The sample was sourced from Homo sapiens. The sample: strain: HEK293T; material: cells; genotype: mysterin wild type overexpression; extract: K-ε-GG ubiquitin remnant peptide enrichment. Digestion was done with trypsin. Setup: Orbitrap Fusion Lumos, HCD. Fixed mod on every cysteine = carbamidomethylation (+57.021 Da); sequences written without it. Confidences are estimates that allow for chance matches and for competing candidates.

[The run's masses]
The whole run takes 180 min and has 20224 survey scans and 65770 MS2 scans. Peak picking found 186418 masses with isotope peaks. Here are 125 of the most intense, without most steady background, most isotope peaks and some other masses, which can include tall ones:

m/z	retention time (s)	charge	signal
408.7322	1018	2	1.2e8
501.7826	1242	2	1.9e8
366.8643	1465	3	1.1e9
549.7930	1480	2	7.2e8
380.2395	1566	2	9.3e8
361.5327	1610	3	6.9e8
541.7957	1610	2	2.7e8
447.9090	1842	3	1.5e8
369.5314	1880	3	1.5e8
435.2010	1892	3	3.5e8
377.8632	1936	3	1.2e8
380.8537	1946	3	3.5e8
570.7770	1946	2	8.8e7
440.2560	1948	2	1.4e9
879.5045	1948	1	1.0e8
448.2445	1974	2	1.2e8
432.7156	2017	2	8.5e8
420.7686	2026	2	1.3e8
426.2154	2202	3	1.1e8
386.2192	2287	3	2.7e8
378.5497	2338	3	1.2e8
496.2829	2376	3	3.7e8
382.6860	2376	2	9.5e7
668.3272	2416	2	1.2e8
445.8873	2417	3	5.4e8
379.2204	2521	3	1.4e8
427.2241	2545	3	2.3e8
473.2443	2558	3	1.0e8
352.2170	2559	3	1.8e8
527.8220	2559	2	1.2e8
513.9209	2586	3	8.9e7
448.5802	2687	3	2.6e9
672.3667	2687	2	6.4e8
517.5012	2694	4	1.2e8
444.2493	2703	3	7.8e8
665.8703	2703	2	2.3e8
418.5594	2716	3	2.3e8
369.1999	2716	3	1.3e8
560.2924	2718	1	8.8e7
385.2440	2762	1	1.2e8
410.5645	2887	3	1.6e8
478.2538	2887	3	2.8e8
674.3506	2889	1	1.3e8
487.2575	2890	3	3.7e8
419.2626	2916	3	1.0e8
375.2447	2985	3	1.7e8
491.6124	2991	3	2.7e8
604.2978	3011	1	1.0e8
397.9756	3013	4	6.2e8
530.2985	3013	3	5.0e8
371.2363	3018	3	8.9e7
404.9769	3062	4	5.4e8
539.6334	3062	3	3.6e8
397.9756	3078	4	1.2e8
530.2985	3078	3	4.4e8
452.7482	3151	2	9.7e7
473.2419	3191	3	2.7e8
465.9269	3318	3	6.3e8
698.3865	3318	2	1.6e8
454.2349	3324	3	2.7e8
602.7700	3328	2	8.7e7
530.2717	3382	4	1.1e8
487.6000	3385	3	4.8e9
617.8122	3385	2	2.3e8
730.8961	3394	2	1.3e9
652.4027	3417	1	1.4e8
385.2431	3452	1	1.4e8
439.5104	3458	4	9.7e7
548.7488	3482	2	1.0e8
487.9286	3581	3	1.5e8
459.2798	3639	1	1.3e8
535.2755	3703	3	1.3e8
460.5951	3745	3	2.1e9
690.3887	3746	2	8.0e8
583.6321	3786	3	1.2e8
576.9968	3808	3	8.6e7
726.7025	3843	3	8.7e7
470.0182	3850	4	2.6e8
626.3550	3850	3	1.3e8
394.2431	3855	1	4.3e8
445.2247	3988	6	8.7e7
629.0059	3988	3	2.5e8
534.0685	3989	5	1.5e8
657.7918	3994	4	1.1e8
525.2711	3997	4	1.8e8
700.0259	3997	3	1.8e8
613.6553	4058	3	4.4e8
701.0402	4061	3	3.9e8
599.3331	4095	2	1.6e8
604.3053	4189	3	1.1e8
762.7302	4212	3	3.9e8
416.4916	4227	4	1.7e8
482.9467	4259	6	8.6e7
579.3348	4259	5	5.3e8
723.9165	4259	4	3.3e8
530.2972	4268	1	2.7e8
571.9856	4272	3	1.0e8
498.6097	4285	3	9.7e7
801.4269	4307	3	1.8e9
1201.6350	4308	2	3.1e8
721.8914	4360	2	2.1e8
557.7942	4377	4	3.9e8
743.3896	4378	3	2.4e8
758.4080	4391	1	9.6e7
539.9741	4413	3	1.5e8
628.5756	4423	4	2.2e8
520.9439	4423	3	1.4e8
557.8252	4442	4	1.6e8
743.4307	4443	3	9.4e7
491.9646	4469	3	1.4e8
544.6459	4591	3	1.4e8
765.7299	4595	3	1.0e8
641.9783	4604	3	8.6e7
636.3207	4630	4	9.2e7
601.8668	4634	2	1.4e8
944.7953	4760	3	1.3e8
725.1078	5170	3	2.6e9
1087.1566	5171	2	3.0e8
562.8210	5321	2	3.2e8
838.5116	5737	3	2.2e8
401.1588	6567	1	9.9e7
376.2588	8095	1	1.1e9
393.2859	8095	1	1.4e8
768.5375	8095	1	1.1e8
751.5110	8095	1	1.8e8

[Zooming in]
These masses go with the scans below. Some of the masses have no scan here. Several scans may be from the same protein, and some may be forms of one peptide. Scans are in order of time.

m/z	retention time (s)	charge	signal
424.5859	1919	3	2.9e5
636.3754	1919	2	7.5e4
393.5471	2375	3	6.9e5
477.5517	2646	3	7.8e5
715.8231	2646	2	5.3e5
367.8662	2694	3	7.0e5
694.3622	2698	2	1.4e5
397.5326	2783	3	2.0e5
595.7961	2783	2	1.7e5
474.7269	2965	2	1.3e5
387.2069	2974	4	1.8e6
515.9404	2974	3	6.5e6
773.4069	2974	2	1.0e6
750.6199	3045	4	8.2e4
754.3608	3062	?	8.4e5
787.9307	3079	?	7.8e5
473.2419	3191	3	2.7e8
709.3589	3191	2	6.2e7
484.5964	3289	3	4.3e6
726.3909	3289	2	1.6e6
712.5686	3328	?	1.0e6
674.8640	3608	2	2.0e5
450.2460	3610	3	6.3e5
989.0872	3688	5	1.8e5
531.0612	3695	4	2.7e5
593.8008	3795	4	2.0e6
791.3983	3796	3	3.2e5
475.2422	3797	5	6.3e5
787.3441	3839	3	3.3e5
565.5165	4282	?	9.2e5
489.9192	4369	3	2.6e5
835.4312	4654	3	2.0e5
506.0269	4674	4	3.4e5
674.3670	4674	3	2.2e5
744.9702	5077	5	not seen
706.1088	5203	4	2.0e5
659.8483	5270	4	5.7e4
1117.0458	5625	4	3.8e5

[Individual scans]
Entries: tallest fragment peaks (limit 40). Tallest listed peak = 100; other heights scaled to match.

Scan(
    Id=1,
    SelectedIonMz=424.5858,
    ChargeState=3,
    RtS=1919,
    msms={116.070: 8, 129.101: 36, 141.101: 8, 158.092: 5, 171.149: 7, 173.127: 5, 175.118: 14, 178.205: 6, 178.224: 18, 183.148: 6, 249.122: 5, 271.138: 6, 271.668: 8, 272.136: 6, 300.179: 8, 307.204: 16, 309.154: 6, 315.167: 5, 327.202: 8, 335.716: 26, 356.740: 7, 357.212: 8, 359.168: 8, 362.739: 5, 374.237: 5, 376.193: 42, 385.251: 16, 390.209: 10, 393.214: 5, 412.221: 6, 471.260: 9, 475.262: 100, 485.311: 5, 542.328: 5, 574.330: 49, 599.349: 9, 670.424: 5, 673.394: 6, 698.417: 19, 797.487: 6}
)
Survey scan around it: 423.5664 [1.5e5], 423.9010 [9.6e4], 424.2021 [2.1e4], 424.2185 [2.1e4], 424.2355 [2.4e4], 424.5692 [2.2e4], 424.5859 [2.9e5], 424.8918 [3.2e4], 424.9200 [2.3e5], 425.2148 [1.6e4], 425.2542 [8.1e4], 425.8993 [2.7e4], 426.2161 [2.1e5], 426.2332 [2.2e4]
Matched peaks: {"y1+ +R": 175.118, "y3+ +SN": 376.193, "y4+ +V": 475.262, "y5+ +V": 574.330, "y6+ +V": 673.394, "b3+ +KVE": 357.212, "b4+ +K[GG]": 599.349, "b4++": 300.179, "b5+ +V": 698.417, "b6+ +V": 797.487, "y1-NH3+": 158.092, "y2-NH3+": 272.136, "y3-NH3+": 359.168, "a5+": 670.424}
Peptide matches:
#1 KVEK[GG]VVVSNR	0.98
Protein: Heat shock protein HSP 90-alpha (HSP90AA1, P07900)

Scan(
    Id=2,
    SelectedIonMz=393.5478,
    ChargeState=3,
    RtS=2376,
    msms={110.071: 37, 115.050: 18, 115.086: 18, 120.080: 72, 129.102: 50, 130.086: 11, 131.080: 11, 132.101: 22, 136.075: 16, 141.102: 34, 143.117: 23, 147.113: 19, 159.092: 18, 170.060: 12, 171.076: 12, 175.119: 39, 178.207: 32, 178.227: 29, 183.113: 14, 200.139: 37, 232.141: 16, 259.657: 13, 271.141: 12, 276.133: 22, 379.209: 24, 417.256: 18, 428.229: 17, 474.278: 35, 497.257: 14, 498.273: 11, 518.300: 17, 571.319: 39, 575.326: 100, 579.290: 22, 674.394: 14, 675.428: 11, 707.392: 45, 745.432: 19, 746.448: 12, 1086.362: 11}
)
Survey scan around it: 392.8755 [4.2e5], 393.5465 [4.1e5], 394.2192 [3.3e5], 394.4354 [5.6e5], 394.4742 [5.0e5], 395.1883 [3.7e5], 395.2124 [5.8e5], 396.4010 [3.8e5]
Matched peaks: {"y1+ +R": 175.119, "y2+ +K[GG]": 417.256, "y3+ +G": 474.278, "y4+ +T": 575.326, "y5+ +V": 674.394, "y6+ +A": 745.432, "a2+": 131.080, "F immonium": 120.080}
Peptide matches:
#1 TGFQAVTGK[GG]R	0.99
Protein: Eukaryotic translation initiation factor 2 subunit 2 (EIF2S2, P20042)

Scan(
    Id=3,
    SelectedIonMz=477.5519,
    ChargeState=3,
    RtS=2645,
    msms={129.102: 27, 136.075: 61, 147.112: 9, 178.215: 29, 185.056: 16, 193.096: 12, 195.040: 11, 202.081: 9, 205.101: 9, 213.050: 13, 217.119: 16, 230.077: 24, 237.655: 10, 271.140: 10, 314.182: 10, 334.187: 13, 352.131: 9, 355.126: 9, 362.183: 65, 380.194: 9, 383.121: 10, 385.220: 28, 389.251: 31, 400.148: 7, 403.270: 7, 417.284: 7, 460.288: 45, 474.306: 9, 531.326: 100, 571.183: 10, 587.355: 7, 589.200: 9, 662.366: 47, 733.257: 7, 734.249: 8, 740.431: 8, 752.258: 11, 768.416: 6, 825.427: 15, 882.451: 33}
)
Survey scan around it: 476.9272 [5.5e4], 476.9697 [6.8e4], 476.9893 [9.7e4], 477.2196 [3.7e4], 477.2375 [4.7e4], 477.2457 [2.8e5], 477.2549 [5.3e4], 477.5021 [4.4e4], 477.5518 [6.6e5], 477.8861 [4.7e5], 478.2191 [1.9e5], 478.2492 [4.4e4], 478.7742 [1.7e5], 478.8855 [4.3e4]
Matched peaks: {"y1+ +K": 147.112, "y2+ +K[GG]": 389.251, "y3+ +A": 460.288, "y4+ +A": 531.326, "y5+ +M": 662.366, "y6+ +Y": 825.427, "y7+ +G": 882.451, "b2+ +DN": 230.077, "y1-H2O+": 129.102, "b2-NH3+": 213.050, "b4-H2O+": 400.148, "b7-NH3+": 752.258, "a2+": 202.081, "int AK[GG]": 314.182, "int MGY": 352.131, "int AAK[GG]": 385.220, "Y immonium": 136.075}
Peptide matches:
#1 DNSTMGYMAAK[GG]K	0.98
Protein: Heat shock protein HSP 90-alpha (HSP90AA1, P07900)

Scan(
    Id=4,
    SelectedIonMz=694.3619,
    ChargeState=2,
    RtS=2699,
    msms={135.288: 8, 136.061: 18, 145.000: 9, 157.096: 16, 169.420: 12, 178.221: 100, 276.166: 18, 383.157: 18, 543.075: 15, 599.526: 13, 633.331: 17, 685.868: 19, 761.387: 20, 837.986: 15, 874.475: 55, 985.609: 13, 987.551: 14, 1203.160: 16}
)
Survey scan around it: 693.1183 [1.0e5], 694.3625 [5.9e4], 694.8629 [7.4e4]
Matched peaks: {"y2+ +TR": 276.166, "y4+ +K[GG]D": 633.331, "y5+ +Q": 761.387, "y6+ +L": 874.475, "y7+ +I": 987.551, "b4-H2O+": 383.157, "a2+": 157.096}
Peptide matches:
#1 SPDTILQK[GG]DTR	0.99
Protein: Eukaryotic translation initiation factor 2 subunit 2 (EIF2S2, P20042)

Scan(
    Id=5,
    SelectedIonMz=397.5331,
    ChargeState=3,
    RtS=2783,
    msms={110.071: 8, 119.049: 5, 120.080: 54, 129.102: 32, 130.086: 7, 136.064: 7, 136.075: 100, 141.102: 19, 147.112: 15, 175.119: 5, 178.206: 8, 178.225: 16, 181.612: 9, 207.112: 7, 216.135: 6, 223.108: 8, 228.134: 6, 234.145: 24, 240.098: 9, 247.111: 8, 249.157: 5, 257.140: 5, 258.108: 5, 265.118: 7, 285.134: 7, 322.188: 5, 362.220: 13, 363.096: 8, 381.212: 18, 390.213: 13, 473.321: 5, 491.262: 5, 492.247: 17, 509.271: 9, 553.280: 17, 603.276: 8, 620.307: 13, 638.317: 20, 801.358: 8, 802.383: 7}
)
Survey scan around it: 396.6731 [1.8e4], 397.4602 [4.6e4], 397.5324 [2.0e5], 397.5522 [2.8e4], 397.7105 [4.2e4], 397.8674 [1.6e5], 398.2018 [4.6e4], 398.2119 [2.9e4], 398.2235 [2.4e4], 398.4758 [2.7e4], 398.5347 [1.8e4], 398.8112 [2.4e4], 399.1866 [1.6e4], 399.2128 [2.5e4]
Matched peaks: {"y1+ +K": 147.112, "y2+ +S": 234.145, "y3+ +F": 381.212, "y4+ +Q": 509.271, "y5+ +E": 638.317, "b2+ +K[GG]F": 390.213, "b3+ +Y": 553.280, "y1-H2O+": 129.102, "y1-NH3+": 130.086, "y2-H2O+": 216.135, "y4-H2O+": 491.262, "y4-NH3+": 492.247, "y5-H2O+": 620.307, "a2+": 362.220, "int EQ-H2O": 240.098, "int EQ": 258.108, "F immonium": 120.080, "Y immonium": 136.075}
Peptide matches:
#1 K[GG]FYEQFSK	0.99
Protein: Heat shock protein HSP 90-alpha (HSP90AA1, P07900)

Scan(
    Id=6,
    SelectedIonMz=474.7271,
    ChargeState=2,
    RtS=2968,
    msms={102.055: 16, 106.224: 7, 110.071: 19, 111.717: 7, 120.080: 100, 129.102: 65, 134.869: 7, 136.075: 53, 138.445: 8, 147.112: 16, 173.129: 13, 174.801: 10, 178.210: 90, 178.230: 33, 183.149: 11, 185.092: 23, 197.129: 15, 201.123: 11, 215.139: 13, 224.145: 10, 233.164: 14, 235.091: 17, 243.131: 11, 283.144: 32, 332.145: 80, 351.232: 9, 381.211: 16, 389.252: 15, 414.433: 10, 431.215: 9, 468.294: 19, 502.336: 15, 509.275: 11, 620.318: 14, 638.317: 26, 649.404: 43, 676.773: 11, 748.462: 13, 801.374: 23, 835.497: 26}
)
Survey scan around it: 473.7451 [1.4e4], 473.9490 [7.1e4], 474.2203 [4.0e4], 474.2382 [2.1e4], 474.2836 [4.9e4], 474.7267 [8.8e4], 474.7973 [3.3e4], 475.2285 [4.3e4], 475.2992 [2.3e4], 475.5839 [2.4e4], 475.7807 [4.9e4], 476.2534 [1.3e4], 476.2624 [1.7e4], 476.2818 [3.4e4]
Relative to scan 5, the neutral mass is about 242.14 Da lighter. The peaks in common include that scan's y1+, y3+, y4+ and y5+.
Matched peaks: {"y1+ +K": 147.112, "y3+ +FS": 381.211, "y4+ +Q": 509.275, "y5+ +E": 638.317, "y6+ +Y": 801.374, "y1-H2O+": 129.102, "a2+": 283.144, "E immonium": 102.055, "F immonium": 120.080, "Y immonium": 136.075}
Peptide matches:
#1 FYEQFSK	0.98
Protein: Heat shock protein HSP 90-alpha (HSP90AA1, P07900)

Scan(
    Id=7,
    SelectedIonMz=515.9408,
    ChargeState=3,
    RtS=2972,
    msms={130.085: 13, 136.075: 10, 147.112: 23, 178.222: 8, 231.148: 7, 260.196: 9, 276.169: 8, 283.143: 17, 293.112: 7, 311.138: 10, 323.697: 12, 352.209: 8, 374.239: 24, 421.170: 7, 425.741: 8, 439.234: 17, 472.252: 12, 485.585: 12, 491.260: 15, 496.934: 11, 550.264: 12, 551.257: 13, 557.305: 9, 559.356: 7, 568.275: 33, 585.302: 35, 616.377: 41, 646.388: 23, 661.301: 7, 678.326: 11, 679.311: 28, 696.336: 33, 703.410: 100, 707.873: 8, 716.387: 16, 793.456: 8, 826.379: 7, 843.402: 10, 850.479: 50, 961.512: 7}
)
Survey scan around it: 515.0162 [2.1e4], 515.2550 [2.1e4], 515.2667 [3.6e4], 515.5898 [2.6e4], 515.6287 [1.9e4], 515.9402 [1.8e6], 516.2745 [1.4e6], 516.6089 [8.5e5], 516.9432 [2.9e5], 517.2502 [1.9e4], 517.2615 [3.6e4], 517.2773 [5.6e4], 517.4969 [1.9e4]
Matched peaks: {"y1+ +K": 147.112, "y2+ +I": 260.196, "y3+ +N": 374.239, "y4+ +K[GG]": 616.377, "y5+ +S": 703.410, "y5++": 352.209, "y6+ +F": 850.479, "y6++": 425.741, "b2+ +KF": 276.169, "b3+ +Y": 439.234, "b4+ +E": 568.275, "b5+ +Q": 696.336, "b6+ +F": 843.402, "y1-NH3+": 130.085, "y7-NH3+": 961.512, "b4-H2O+": 550.264, "b5-H2O+": 678.326, "b5-NH3+": 679.311, "b6-NH3+": 826.379, "int FY-CO": 283.143, "int YE": 293.112, "int FY": 311.138, "int YEQ": 421.170, "int SK[GG]NI": 557.305, "Y immonium": 136.075}
Peptide matches:
#1 KFYEQFSK[GG]NIK	0.99
Protein: Heat shock protein HSP 90-alpha (HSP90AA1, P07900)

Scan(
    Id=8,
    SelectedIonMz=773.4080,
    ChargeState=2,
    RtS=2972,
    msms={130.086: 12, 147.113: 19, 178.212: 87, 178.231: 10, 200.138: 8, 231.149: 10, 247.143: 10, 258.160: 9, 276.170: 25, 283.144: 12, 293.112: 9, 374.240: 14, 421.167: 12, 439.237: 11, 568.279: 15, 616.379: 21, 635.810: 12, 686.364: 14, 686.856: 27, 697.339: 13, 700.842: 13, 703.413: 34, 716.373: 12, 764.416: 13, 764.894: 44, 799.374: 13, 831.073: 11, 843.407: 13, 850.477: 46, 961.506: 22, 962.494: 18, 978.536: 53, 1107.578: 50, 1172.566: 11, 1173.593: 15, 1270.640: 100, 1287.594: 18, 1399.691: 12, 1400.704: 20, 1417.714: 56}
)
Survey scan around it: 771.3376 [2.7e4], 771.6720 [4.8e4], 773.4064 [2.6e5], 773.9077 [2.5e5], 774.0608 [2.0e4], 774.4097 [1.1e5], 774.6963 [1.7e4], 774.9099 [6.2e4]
Same neutral mass as scan 7, at another charge and at about the same time. Shared peaks include scan 7's b3+, b4+, b6+, y1+, y3+, y4+, y5+ and y6+.
Matched peaks: {"y1+ +K": 147.113, "y3+ +NI": 374.240, "y4+ +K[GG]": 616.379, "y5+ +S": 703.413, "y6+ +F": 850.477, "y7+ +Q": 978.536, "y8+ +E": 1107.578, "y9+ +Y": 1270.640, "y10+ +F": 1417.714, "b2+ +KF": 276.170, "b3+ +Y": 439.237, "b4+ +E": 568.279, "b6+ +QF": 843.407, "b8+ +SK[GG]": 1172.566, "b10+ +NI": 1399.691, "y1-NH3+": 130.086, "y7-NH3+": 961.506, "y10-NH3+": 1400.704, "y10-NH3++": 700.842, "b2-H2O+": 258.160, "parent-NH3++": 764.894, "int YE": 293.112}
Peptide matches:
#1 KFYEQFSK[GG]NIK	0.99
Protein: Heat shock protein HSP 90-alpha (HSP90AA1, P07900)

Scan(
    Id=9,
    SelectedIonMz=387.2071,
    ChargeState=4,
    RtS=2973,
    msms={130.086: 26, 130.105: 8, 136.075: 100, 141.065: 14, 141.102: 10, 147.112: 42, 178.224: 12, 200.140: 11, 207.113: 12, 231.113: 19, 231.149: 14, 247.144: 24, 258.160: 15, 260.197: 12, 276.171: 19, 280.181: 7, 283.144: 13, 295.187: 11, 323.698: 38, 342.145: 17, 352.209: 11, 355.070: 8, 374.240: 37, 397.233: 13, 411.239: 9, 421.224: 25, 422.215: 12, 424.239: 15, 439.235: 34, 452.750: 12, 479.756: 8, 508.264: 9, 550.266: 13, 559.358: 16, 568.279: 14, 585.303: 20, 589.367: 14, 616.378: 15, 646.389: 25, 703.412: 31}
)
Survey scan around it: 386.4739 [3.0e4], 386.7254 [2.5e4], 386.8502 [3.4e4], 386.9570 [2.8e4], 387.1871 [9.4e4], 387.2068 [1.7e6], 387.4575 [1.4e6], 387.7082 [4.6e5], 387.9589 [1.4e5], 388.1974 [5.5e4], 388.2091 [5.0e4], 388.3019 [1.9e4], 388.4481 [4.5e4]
Same neutral mass as scan 7, at another charge and at about the same time. Shared peaks include that scan's b3+, b4+, y1+, y2+, y3+, y4+, y5+ and y5++.
Matched peaks: {"y1+ +K": 147.112, "y2+ +I": 260.197, "y3+ +N": 374.240, "y4+ +K[GG]": 616.378, "y5+ +S": 703.412, "y5++": 352.209, "b2+ +KF": 276.171, "b3+ +Y": 439.235, "b4+ +E": 568.279, "y1-NH3+": 130.086, "b2-H2O+": 258.160, "b3-H2O+": 421.224, "b4-H2O+": 550.266, "a3+": 411.239, "Y immonium": 136.075}
Peptide matches:
#1 KFYEQFSK[GG]NIK	0.99
Protein: Heat shock protein HSP 90-alpha (HSP90AA1, P07900)

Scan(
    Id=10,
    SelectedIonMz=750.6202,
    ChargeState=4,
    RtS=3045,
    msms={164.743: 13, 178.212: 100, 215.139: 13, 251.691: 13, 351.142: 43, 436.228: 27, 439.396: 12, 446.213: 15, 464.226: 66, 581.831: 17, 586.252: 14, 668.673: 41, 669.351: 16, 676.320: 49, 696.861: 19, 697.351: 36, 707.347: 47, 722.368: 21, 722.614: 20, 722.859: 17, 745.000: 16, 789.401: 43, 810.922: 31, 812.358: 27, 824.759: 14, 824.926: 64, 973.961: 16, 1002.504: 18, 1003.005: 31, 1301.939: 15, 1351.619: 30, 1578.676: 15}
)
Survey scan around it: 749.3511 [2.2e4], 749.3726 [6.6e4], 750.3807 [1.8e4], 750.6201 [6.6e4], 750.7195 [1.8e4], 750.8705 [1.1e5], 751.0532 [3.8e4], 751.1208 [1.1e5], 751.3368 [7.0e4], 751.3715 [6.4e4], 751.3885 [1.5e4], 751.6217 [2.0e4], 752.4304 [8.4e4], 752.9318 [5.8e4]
Matched peaks: {"y8+": 812.358, "y12+": 1351.619, "y12++": 676.320, "b10++": 581.831, "b12++ +DD": 696.861, "b14++ +GQ": 789.401, "b15++ +A": 824.926}
Peptide matches:
#1 RPLRPQVVTDDDGQAPEAK[GG]DGSSFSGR	0.60
Protein: Adipocyte plasma membrane-associated protein (APMAP, Q9HDC9), if the peptide is right

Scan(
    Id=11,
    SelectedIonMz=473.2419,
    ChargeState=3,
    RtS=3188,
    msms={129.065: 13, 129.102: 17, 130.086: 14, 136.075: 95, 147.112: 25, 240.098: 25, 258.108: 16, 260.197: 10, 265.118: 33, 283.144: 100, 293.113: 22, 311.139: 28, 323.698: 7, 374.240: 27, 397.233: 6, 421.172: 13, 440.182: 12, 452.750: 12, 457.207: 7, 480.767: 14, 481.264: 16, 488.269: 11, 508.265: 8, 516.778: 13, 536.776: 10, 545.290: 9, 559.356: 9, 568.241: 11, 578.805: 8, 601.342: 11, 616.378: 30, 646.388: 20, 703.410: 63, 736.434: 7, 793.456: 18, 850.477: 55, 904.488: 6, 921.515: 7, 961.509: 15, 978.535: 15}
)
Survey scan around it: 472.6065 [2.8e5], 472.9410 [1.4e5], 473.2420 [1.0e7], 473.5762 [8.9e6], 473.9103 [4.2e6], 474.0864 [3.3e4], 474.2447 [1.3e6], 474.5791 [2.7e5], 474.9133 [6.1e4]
Relative to scan 9, this peptide measures about 128.10 Da lighter. Shared peaks include that scan's y1+, y2+, y3+, y4+ and y5+. Moved by the same mass: that scan's b3+ to 311.139 (b2+ here), b4+ to 440.182 (b3+ here).
Matched peaks: {"y1+ +K": 147.112, "y2+ +I": 260.197, "y3+ +N": 374.240, "y4+ +K[GG]": 616.378, "y5+ +S": 703.410, "y6+ +F": 850.477, "y7+ +Q": 978.535, "b2+ +FY": 311.139, "b3+ +E": 440.182, "b4+ +Q": 568.241, "y1-H2O+": 129.102, "y1-NH3+": 130.086, "y7-NH3+": 961.509, "y7-H2O++": 480.767, "y7-NH3++": 481.264, "y8-H2O++": 545.290, "a2+": 283.144, "int EQ-H2O": 240.098, "int EQ": 258.108, "int YE-CO": 265.118, "int YE": 293.113, "int YEQ": 421.172, "Y immonium": 136.075}
Peptide matches:
#1 FYEQFSK[GG]NIK	0.99
Protein: Heat shock protein HSP 90-alpha (HSP90AA1, P07900)

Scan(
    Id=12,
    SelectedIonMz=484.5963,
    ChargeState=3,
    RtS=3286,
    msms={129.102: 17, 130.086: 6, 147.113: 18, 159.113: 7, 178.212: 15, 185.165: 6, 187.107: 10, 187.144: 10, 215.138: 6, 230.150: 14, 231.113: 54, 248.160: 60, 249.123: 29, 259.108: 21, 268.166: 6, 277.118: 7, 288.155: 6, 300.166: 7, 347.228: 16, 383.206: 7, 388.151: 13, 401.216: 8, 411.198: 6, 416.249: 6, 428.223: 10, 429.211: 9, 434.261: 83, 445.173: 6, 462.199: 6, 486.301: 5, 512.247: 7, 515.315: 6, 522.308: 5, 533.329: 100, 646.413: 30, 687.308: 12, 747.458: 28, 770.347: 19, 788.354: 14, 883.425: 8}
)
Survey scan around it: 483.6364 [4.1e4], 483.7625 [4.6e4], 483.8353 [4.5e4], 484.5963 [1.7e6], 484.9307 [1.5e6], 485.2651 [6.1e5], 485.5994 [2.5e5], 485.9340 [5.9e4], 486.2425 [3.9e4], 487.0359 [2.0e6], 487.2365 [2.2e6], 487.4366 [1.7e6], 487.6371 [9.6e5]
Matched peaks: {"y1+ +K": 147.113, "y2+ +T": 248.160, "y3+ +V": 347.228, "y4+ +S": 434.261, "y5+ +V": 533.329, "y6+ +L": 646.413, "y7+ +T": 747.458, "b2+ +EF": 277.118, "y1-H2O+": 129.102, "y1-NH3+": 130.086, "y2-H2O+": 230.150, "y4-H2O+": 416.249, "y5-H2O+": 515.315, "y8-H2O++": 486.301, "b2-H2O+": 259.108, "b3-H2O+": 388.151, "b4-H2O+": 445.173, "b5-H2O+": 687.308, "b6-H2O+": 788.354, "a2+": 249.123, "int VS-CO": 159.113, "int VS": 187.107, "int TL-CO": 187.144, "int TL": 215.138, "int SVT": 288.155, "int GK[GG]": 300.166, "int GK[GG]T-H2O": 383.206, "int GK[GG]T": 401.216, "int EGK[GG]-H2O": 411.198, "int EGK[GG]": 429.211}
Peptide matches:
#1 EFEGK[GG]TLVSVTK	0.99
Protein: Heat shock protein HSP 90-alpha (HSP90AA1, P07900) (or a close relative)

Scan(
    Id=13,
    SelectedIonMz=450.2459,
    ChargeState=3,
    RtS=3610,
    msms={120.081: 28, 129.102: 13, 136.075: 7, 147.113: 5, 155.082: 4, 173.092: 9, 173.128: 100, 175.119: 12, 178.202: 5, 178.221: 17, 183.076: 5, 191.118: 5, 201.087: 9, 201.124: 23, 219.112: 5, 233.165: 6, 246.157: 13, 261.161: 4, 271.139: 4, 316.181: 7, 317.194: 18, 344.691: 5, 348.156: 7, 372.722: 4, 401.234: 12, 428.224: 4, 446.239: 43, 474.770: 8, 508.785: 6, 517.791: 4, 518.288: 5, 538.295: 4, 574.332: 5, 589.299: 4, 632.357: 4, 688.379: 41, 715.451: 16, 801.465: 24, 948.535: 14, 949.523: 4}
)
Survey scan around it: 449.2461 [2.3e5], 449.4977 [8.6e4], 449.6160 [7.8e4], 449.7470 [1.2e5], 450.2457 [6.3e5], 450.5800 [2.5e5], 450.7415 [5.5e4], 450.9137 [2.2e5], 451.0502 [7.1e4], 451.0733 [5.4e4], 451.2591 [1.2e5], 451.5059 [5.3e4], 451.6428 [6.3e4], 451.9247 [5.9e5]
Matched peaks: {"y1+ +R": 175.119, "y2+ +A": 246.157, "y3+ +A": 317.194, "y4+ +E": 446.239, "y5+ +K[GG]": 688.379, "y5++": 344.691, "y6+ +L": 801.465, "y6++": 401.234, "y7+ +F": 948.535, "y7++": 474.770, "b2+ +TV": 201.124, "y4-H2O+": 428.224, "a2+": 173.128, "int EA-CO": 173.092, "int EA-H2O": 183.076, "int AF-CO": 191.118, "int EA": 201.087, "int AF": 219.112, "int FL-CO": 233.165, "int FL": 261.161, "int EAF": 348.156, "F immonium": 120.081}
Peptide matches:
#1 TVEAFLK[GG]EAAR	0.99
Protein: Translation initiation factor eIF2B subunit beta (EIF2B2, P49770)

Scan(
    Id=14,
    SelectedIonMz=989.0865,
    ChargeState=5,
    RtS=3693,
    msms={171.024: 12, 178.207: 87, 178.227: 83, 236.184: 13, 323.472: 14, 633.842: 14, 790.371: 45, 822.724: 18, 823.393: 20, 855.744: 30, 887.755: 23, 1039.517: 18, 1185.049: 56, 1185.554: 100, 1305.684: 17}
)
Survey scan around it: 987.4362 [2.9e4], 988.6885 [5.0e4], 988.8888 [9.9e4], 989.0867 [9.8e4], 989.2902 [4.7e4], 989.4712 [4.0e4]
Matched peaks: no assignments
Peptide matches: no reliable match

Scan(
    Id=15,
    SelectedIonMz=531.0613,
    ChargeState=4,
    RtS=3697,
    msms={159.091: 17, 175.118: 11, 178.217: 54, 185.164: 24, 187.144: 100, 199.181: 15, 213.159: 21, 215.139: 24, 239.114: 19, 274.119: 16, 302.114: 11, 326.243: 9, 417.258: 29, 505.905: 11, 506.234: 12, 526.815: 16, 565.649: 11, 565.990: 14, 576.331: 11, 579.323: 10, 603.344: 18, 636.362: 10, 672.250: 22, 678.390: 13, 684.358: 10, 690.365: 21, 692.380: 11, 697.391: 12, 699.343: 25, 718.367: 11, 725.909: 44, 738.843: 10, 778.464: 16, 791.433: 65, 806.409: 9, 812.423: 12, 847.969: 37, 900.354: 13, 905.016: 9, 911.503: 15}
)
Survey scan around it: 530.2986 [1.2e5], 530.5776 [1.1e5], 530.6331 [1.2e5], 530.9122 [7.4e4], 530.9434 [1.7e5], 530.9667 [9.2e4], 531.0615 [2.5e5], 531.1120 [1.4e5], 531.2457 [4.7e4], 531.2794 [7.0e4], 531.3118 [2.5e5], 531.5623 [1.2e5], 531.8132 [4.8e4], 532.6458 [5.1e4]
Matched peaks: {"y11++": 576.331, "y12++ +K[GG]": 697.391, "y13++ +G": 725.909, "y14++ +M": 791.433, "y15++ +L": 847.969, "y15+++": 565.649, "y16+++ +L": 603.344, "y17+++ +V": 636.362, "b2+ +TL": 215.139, "a2+": 187.144, "int LV-CO": 185.164, "int LV": 213.159, "int LVL": 326.243}
Peptide matches:
#1 TLVLLMGK[GG]EGVHGGLINKK	0.85
Protein: Profilin-1 (PFN1, P07737)

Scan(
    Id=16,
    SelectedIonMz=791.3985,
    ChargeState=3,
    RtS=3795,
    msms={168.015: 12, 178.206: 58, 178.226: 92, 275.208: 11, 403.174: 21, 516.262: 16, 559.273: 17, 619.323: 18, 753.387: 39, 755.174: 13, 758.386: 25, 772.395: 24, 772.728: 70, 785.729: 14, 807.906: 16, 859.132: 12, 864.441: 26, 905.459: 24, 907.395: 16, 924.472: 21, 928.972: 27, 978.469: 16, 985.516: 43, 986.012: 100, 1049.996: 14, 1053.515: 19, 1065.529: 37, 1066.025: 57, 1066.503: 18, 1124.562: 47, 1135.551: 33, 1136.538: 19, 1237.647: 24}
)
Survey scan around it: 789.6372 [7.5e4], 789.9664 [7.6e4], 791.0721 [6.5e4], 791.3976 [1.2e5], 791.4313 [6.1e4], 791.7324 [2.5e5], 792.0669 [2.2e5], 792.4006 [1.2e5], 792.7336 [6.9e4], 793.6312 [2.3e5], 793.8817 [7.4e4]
Matched peaks: {"y2+ +KK": 275.208, "y7+": 924.472, "y8+ +E": 1053.515, "y9+ +A": 1124.562, "y10+ +L": 1237.647, "y10++": 619.323, "y13++ +FTE": 807.906, "y14++ +L": 864.441, "y15++ +E": 928.972, "y16++ +L": 985.516, "y17++ +C": 1065.529, "b2+ +K[GG]C": 403.174, "b3+ +L": 516.262, "b5+ +EL": 758.386, "b6+ +F": 905.459, "b8+ +TE": 1135.551, "b8-H2O++": 559.273, "parent-NH3+++": 785.729, "y16++ isotope": 986.012, "y17++ isotope": 1066.025}
Peptide matches:
#1 K[GG]CLELFTELAEDKENYKK	0.99
Protein: Heat shock protein HSP 90-alpha (HSP90AA1, P07900)

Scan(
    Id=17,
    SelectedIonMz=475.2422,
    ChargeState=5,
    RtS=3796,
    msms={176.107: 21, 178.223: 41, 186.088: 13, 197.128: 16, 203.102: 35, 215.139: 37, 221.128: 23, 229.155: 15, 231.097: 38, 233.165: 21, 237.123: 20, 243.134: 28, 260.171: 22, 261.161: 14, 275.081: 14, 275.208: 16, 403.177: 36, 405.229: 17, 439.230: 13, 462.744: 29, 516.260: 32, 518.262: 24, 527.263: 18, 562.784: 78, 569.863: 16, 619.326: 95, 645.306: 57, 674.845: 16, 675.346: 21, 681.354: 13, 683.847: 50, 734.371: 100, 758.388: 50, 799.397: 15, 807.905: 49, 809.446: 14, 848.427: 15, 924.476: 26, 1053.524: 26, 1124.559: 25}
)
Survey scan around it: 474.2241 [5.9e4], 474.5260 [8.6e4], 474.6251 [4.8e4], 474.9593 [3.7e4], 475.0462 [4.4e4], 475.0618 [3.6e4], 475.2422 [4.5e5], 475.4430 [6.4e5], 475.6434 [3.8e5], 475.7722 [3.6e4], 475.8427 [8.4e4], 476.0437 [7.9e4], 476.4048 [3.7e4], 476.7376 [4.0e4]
The same neutral mass as scan 16, at another charge and at about the same time. Recurring here: that scan's b3+, b5+, y2+, y7+, y8+, y9+, y10++ and y13++.
Matched peaks: {"y2+ +KK": 275.208, "y5+ +ENY": 681.354, "y6+ +K": 809.446, "y6++": 405.229, "y7+ +D": 924.476, "y7++": 462.744, "y8+ +E": 1053.524, "y8++": 527.263, "y9+ +A": 1124.559, "y9++": 562.784, "y10++ +L": 619.326, "y11++ +E": 683.847, "y12++ +T": 734.371, "y13++ +F": 807.905, "b2+ +K[GG]C": 403.177, "b3+ +L": 516.260, "b4+ +E": 645.306, "b5+ +L": 758.388, "y8-H2O++": 518.262, "y11-H2O++": 674.845, "y13-NH3++": 799.397, "int TE-CO": 203.102, "int LE-CO": 215.139, "int TE": 231.097, "int LF-CO": 233.165, "int LE": 243.134, "int LF": 261.161, "y11-H2O++ isotope": 675.346}
Peptide matches:
#1 K[GG]CLELFTELAEDKENYKK	0.99
Protein: Heat shock protein HSP 90-alpha (HSP90AA1, P07900)

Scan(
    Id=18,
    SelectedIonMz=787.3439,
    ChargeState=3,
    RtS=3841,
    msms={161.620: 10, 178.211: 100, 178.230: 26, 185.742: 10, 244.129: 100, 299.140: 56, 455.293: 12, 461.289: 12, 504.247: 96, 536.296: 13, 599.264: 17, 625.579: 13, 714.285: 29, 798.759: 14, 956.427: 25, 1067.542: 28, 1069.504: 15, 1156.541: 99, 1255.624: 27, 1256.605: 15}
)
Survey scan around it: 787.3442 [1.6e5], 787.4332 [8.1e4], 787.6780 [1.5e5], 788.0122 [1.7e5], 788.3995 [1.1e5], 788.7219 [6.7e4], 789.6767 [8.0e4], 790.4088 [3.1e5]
Matched peaks: {"y4+": 599.264, "y5+ +D": 714.285, "y6+ +K[GG]": 956.427, "y7+ +L": 1069.504, "y8+ +S": 1156.541, "y9+ +V": 1255.624, "a2+": 299.140}
Peptide matches:
#1 YYTSASGDEMVSLK[GG]DYCTR	0.90
Protein: Heat shock protein HSP 90-alpha (HSP90AA1, P07900)

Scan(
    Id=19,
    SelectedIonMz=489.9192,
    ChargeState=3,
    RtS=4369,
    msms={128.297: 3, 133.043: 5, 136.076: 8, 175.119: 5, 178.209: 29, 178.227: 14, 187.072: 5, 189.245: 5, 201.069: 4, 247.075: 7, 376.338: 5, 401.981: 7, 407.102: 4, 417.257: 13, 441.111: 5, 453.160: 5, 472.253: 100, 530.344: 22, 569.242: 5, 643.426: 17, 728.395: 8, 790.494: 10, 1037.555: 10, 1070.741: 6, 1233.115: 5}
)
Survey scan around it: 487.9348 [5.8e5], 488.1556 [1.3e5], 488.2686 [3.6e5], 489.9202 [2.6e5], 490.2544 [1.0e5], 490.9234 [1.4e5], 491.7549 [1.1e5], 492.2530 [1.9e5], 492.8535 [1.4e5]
Matched peaks: {"y1+ +R": 175.119, "y2+ +K[GG]": 417.257, "y3+ +I": 530.344, "y4+ +L": 643.426, "y5+ +F": 790.494, "y7+ +SC": 1037.555, "b2+ +MD": 247.075, "C(cam) immonium": 133.043}
Peptide matches:
#1 MDALSCFLIK[GG]R	0.99
Protein: Protein TANC1 (TANC1, Q9C0D5)

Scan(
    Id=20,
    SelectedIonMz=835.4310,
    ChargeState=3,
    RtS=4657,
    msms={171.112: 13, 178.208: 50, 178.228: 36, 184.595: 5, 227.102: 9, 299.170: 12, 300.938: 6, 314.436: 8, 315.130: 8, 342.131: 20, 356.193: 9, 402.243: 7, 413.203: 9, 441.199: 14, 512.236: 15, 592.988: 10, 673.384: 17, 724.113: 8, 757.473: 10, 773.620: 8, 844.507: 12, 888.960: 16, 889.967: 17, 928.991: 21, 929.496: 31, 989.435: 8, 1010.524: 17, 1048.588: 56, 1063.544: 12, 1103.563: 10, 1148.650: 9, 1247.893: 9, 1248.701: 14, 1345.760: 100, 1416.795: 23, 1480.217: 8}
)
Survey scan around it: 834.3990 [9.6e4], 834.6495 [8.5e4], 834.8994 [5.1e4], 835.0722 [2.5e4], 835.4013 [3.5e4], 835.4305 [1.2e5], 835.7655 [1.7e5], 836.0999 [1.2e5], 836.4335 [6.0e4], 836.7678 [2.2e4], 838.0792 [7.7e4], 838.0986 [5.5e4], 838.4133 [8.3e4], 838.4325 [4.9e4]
Matched peaks: {"y3+ +NLR": 402.243, "y5+ +K[GG]I": 757.473, "y6+ +S": 844.507, "y8+ +GF": 1048.588, "y10+ +TV": 1248.701, "y11+ +P": 1345.760, "y11++": 673.384, "y12+ +A": 1416.795, "y16++": 928.991, "y17++ +Y": 1010.524, "y19++ +GE": 1103.563, "b2+ +GI": 171.112, "b3+ +Q": 299.170, "b4+ +G": 356.193, "b9+": 989.435, "int PE": 227.102, "int QGE": 315.130, "int PED": 342.131, "int PEDV": 441.199, "int PEDVA": 512.236, "y16++ isotope": 929.496}
Peptide matches:
#1 GIQGEYPEDVAPTVGFSK[GG]INLR	0.99
Protein: ADP-ribosylation factor-like protein 13B (ARL13B, Q3SXY8)

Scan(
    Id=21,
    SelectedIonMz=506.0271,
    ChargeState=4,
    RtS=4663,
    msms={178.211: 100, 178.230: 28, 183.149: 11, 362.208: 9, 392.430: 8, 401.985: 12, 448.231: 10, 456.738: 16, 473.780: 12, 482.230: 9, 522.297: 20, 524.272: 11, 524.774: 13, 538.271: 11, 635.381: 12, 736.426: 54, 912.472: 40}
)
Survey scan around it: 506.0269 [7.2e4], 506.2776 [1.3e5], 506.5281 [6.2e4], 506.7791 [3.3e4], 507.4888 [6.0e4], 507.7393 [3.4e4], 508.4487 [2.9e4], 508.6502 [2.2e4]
Matched peaks: {"y4+": 522.297, "y5+ +L": 635.381, "y6+ +T": 736.426, "y8++ +PI": 473.780, "b7+": 912.472, "b7++": 456.738, "b8++ +Y": 538.271, "b7-NH3++": 448.231, "int TLF": 362.208}
Peptide matches:
#1 K[GG]HSQFIGYPITLFVEK	0.90
Protein: Heat shock protein HSP 90-alpha (HSP90AA1, P07900) (or a close relative)

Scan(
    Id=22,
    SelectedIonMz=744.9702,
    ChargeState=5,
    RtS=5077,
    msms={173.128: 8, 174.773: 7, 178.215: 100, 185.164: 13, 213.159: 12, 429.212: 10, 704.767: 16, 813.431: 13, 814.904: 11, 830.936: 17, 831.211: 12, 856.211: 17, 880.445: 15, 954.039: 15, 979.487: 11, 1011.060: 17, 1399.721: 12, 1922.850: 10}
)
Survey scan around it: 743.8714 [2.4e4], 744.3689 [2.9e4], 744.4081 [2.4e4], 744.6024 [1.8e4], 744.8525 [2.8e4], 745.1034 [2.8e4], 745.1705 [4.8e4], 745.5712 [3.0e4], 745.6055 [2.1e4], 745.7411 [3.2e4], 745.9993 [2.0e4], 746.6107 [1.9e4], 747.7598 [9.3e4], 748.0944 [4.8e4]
Matched peaks: no assignments
Peptide matches: none found

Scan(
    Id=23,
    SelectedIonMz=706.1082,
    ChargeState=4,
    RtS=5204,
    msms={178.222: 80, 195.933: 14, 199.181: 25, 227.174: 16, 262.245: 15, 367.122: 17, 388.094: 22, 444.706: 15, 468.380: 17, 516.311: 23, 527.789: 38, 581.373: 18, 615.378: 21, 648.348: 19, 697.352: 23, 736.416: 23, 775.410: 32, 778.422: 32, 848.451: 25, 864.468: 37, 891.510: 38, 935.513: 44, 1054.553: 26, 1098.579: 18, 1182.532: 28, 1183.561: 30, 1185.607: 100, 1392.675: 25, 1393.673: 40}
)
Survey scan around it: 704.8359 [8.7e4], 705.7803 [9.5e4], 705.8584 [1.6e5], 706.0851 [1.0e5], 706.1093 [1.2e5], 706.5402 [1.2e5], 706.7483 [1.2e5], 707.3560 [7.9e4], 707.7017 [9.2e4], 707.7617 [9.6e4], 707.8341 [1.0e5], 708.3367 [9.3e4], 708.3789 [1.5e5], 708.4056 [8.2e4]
Matched peaks: {"y4+": 516.311, "y5+ +V": 615.378, "y6+ +C": 775.410, "y9+ +DEY": 1182.532, "y11+ +PI": 1392.675, "b6+": 778.422, "b7+ +I": 891.510, "b8+ +Y": 1054.553, "b8++": 527.789, "b9+ +M": 1185.607, "y11+ isotope": 1393.673}
Peptide matches:
#1 K[GG]HGLEVIYMIEPIDEYCVQQLK with an M+2 precursor	0.90
Protein: Heat shock protein HSP 90-alpha (HSP90AA1, P07900)

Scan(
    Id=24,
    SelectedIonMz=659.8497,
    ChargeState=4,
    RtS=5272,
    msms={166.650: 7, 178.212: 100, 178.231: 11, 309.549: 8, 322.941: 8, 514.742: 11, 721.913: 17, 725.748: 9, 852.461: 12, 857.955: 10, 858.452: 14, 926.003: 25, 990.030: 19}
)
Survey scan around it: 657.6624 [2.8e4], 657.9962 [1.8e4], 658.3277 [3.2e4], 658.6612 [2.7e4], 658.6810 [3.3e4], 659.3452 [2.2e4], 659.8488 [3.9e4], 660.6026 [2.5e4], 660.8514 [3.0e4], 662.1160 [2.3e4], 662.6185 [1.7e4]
Matched peaks: {"y11++": 721.913, "y13++ +NF": 852.461, "y14++ +F": 926.003, "y15++ +Q": 990.030}
Peptide matches:
#1 QAFDPVQFNFNK[GG]IRPGEVLFR	0.60
Protein: GDP-D-glucose phosphorylase 1 (GDPGP1, Q6ZNW5), if the peptide is right

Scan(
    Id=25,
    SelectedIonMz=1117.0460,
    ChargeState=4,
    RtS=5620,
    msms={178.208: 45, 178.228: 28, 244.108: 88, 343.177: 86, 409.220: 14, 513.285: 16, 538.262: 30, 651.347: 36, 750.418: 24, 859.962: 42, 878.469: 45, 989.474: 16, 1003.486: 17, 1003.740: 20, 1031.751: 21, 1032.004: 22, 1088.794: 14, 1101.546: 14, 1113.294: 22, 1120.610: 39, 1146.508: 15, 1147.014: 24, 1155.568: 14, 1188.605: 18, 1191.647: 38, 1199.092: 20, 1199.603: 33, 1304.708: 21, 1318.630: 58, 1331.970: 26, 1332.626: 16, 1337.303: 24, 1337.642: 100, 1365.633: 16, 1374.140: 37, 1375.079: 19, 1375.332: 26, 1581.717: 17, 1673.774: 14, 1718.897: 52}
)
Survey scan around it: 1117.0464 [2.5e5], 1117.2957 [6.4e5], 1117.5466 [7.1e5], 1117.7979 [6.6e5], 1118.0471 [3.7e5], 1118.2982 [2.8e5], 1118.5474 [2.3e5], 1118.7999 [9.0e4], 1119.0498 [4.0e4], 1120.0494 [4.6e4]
Matched peaks: no assignments
Peptide matches: unassigned

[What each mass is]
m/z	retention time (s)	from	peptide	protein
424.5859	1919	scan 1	KVEK[GG]VVVSNR	HSP90AA1
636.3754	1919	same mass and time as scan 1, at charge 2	KVEK[GG]VVVSNR	HSP90AA1
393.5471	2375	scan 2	TGFQAVTGK[GG]R	EIF2S2
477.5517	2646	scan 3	DNSTMGYMAAK[GG]K	HSP90AA1
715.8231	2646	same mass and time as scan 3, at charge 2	DNSTMGYMAAK[GG]K	HSP90AA1
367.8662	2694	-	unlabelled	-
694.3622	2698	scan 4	SPDTILQK[GG]DTR	EIF2S2
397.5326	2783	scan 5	K[GG]FYEQFSK	HSP90AA1
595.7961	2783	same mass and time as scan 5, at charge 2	K[GG]FYEQFSK	HSP90AA1
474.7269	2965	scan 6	FYEQFSK	HSP90AA1
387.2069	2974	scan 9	KFYEQFSK[GG]NIK	HSP90AA1
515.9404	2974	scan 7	KFYEQFSK[GG]NIK	HSP90AA1
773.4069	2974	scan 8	KFYEQFSK[GG]NIK	HSP90AA1
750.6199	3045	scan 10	RPLRPQVVTDDDGQAPEAK[GG]DGSSFSGR (uncertain)	APMAP, if the peptide is right
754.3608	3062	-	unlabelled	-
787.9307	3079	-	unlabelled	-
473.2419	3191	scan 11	FYEQFSK[GG]NIK	HSP90AA1
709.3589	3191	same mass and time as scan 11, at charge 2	FYEQFSK[GG]NIK	HSP90AA1
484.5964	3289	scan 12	EFEGK[GG]TLVSVTK	HSP90AA1 (or a close relative)
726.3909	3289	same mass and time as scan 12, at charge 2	EFEGK[GG]TLVSVTK	HSP90AA1 (or a close relative)
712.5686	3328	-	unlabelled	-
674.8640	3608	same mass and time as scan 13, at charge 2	TVEAFLK[GG]EAAR	EIF2B2
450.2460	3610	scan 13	TVEAFLK[GG]EAAR	EIF2B2
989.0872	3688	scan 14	unlabelled	-
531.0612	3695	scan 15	TLVLLMGK[GG]EGVHGGLINKK	PFN1
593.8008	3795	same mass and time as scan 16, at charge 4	K[GG]CLELFTELAEDKENYKK	HSP90AA1
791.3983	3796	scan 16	K[GG]CLELFTELAEDKENYKK	HSP90AA1
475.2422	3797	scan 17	K[GG]CLELFTELAEDKENYKK	HSP90AA1
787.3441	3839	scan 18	YYTSASGDEMVSLK[GG]DYCTR	HSP90AA1
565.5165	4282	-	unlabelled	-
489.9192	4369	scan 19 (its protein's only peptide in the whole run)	MDALSCFLIK[GG]R	TANC1 (rests on one peptide)
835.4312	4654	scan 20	GIQGEYPEDVAPTVGFSK[GG]INLR	ARL13B
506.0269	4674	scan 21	K[GG]HSQFIGYPITLFVEK	HSP90AA1 (or a close relative)
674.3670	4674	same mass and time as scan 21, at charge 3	K[GG]HSQFIGYPITLFVEK	HSP90AA1 (or a close relative)
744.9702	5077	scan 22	unlabelled	-
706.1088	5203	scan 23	K[GG]HGLEVIYMIEPIDEYCVQQLK with an M+2 precursor	HSP90AA1
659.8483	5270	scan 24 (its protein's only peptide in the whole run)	QAFDPVQFNFNK[GG]IRPGEVLFR (uncertain)	GDPGP1, if the peptide is right (rests on one peptide)
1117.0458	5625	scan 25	unlabelled	-

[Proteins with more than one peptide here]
- Scans 1, 3, 5, 6, 7, 8, 9, 11, 12, 16, 17, 18, 21 and 23: 11 peptides of Heat shock protein HSP 90-alpha (HSP90AA1, P07900). These scans cover residues 209-224, 419-446, 465-483, 513-546, 582-591 and 621-632 of its 732 residues. 2 of the peptides could also come from a close relative.
- Scans 2 and 4: 2 peptides of Eukaryotic translation initiation factor 2 subunit 2 (EIF2S2, P20042). These scans cover residues 286-296 and 316-325 of its 333 residues.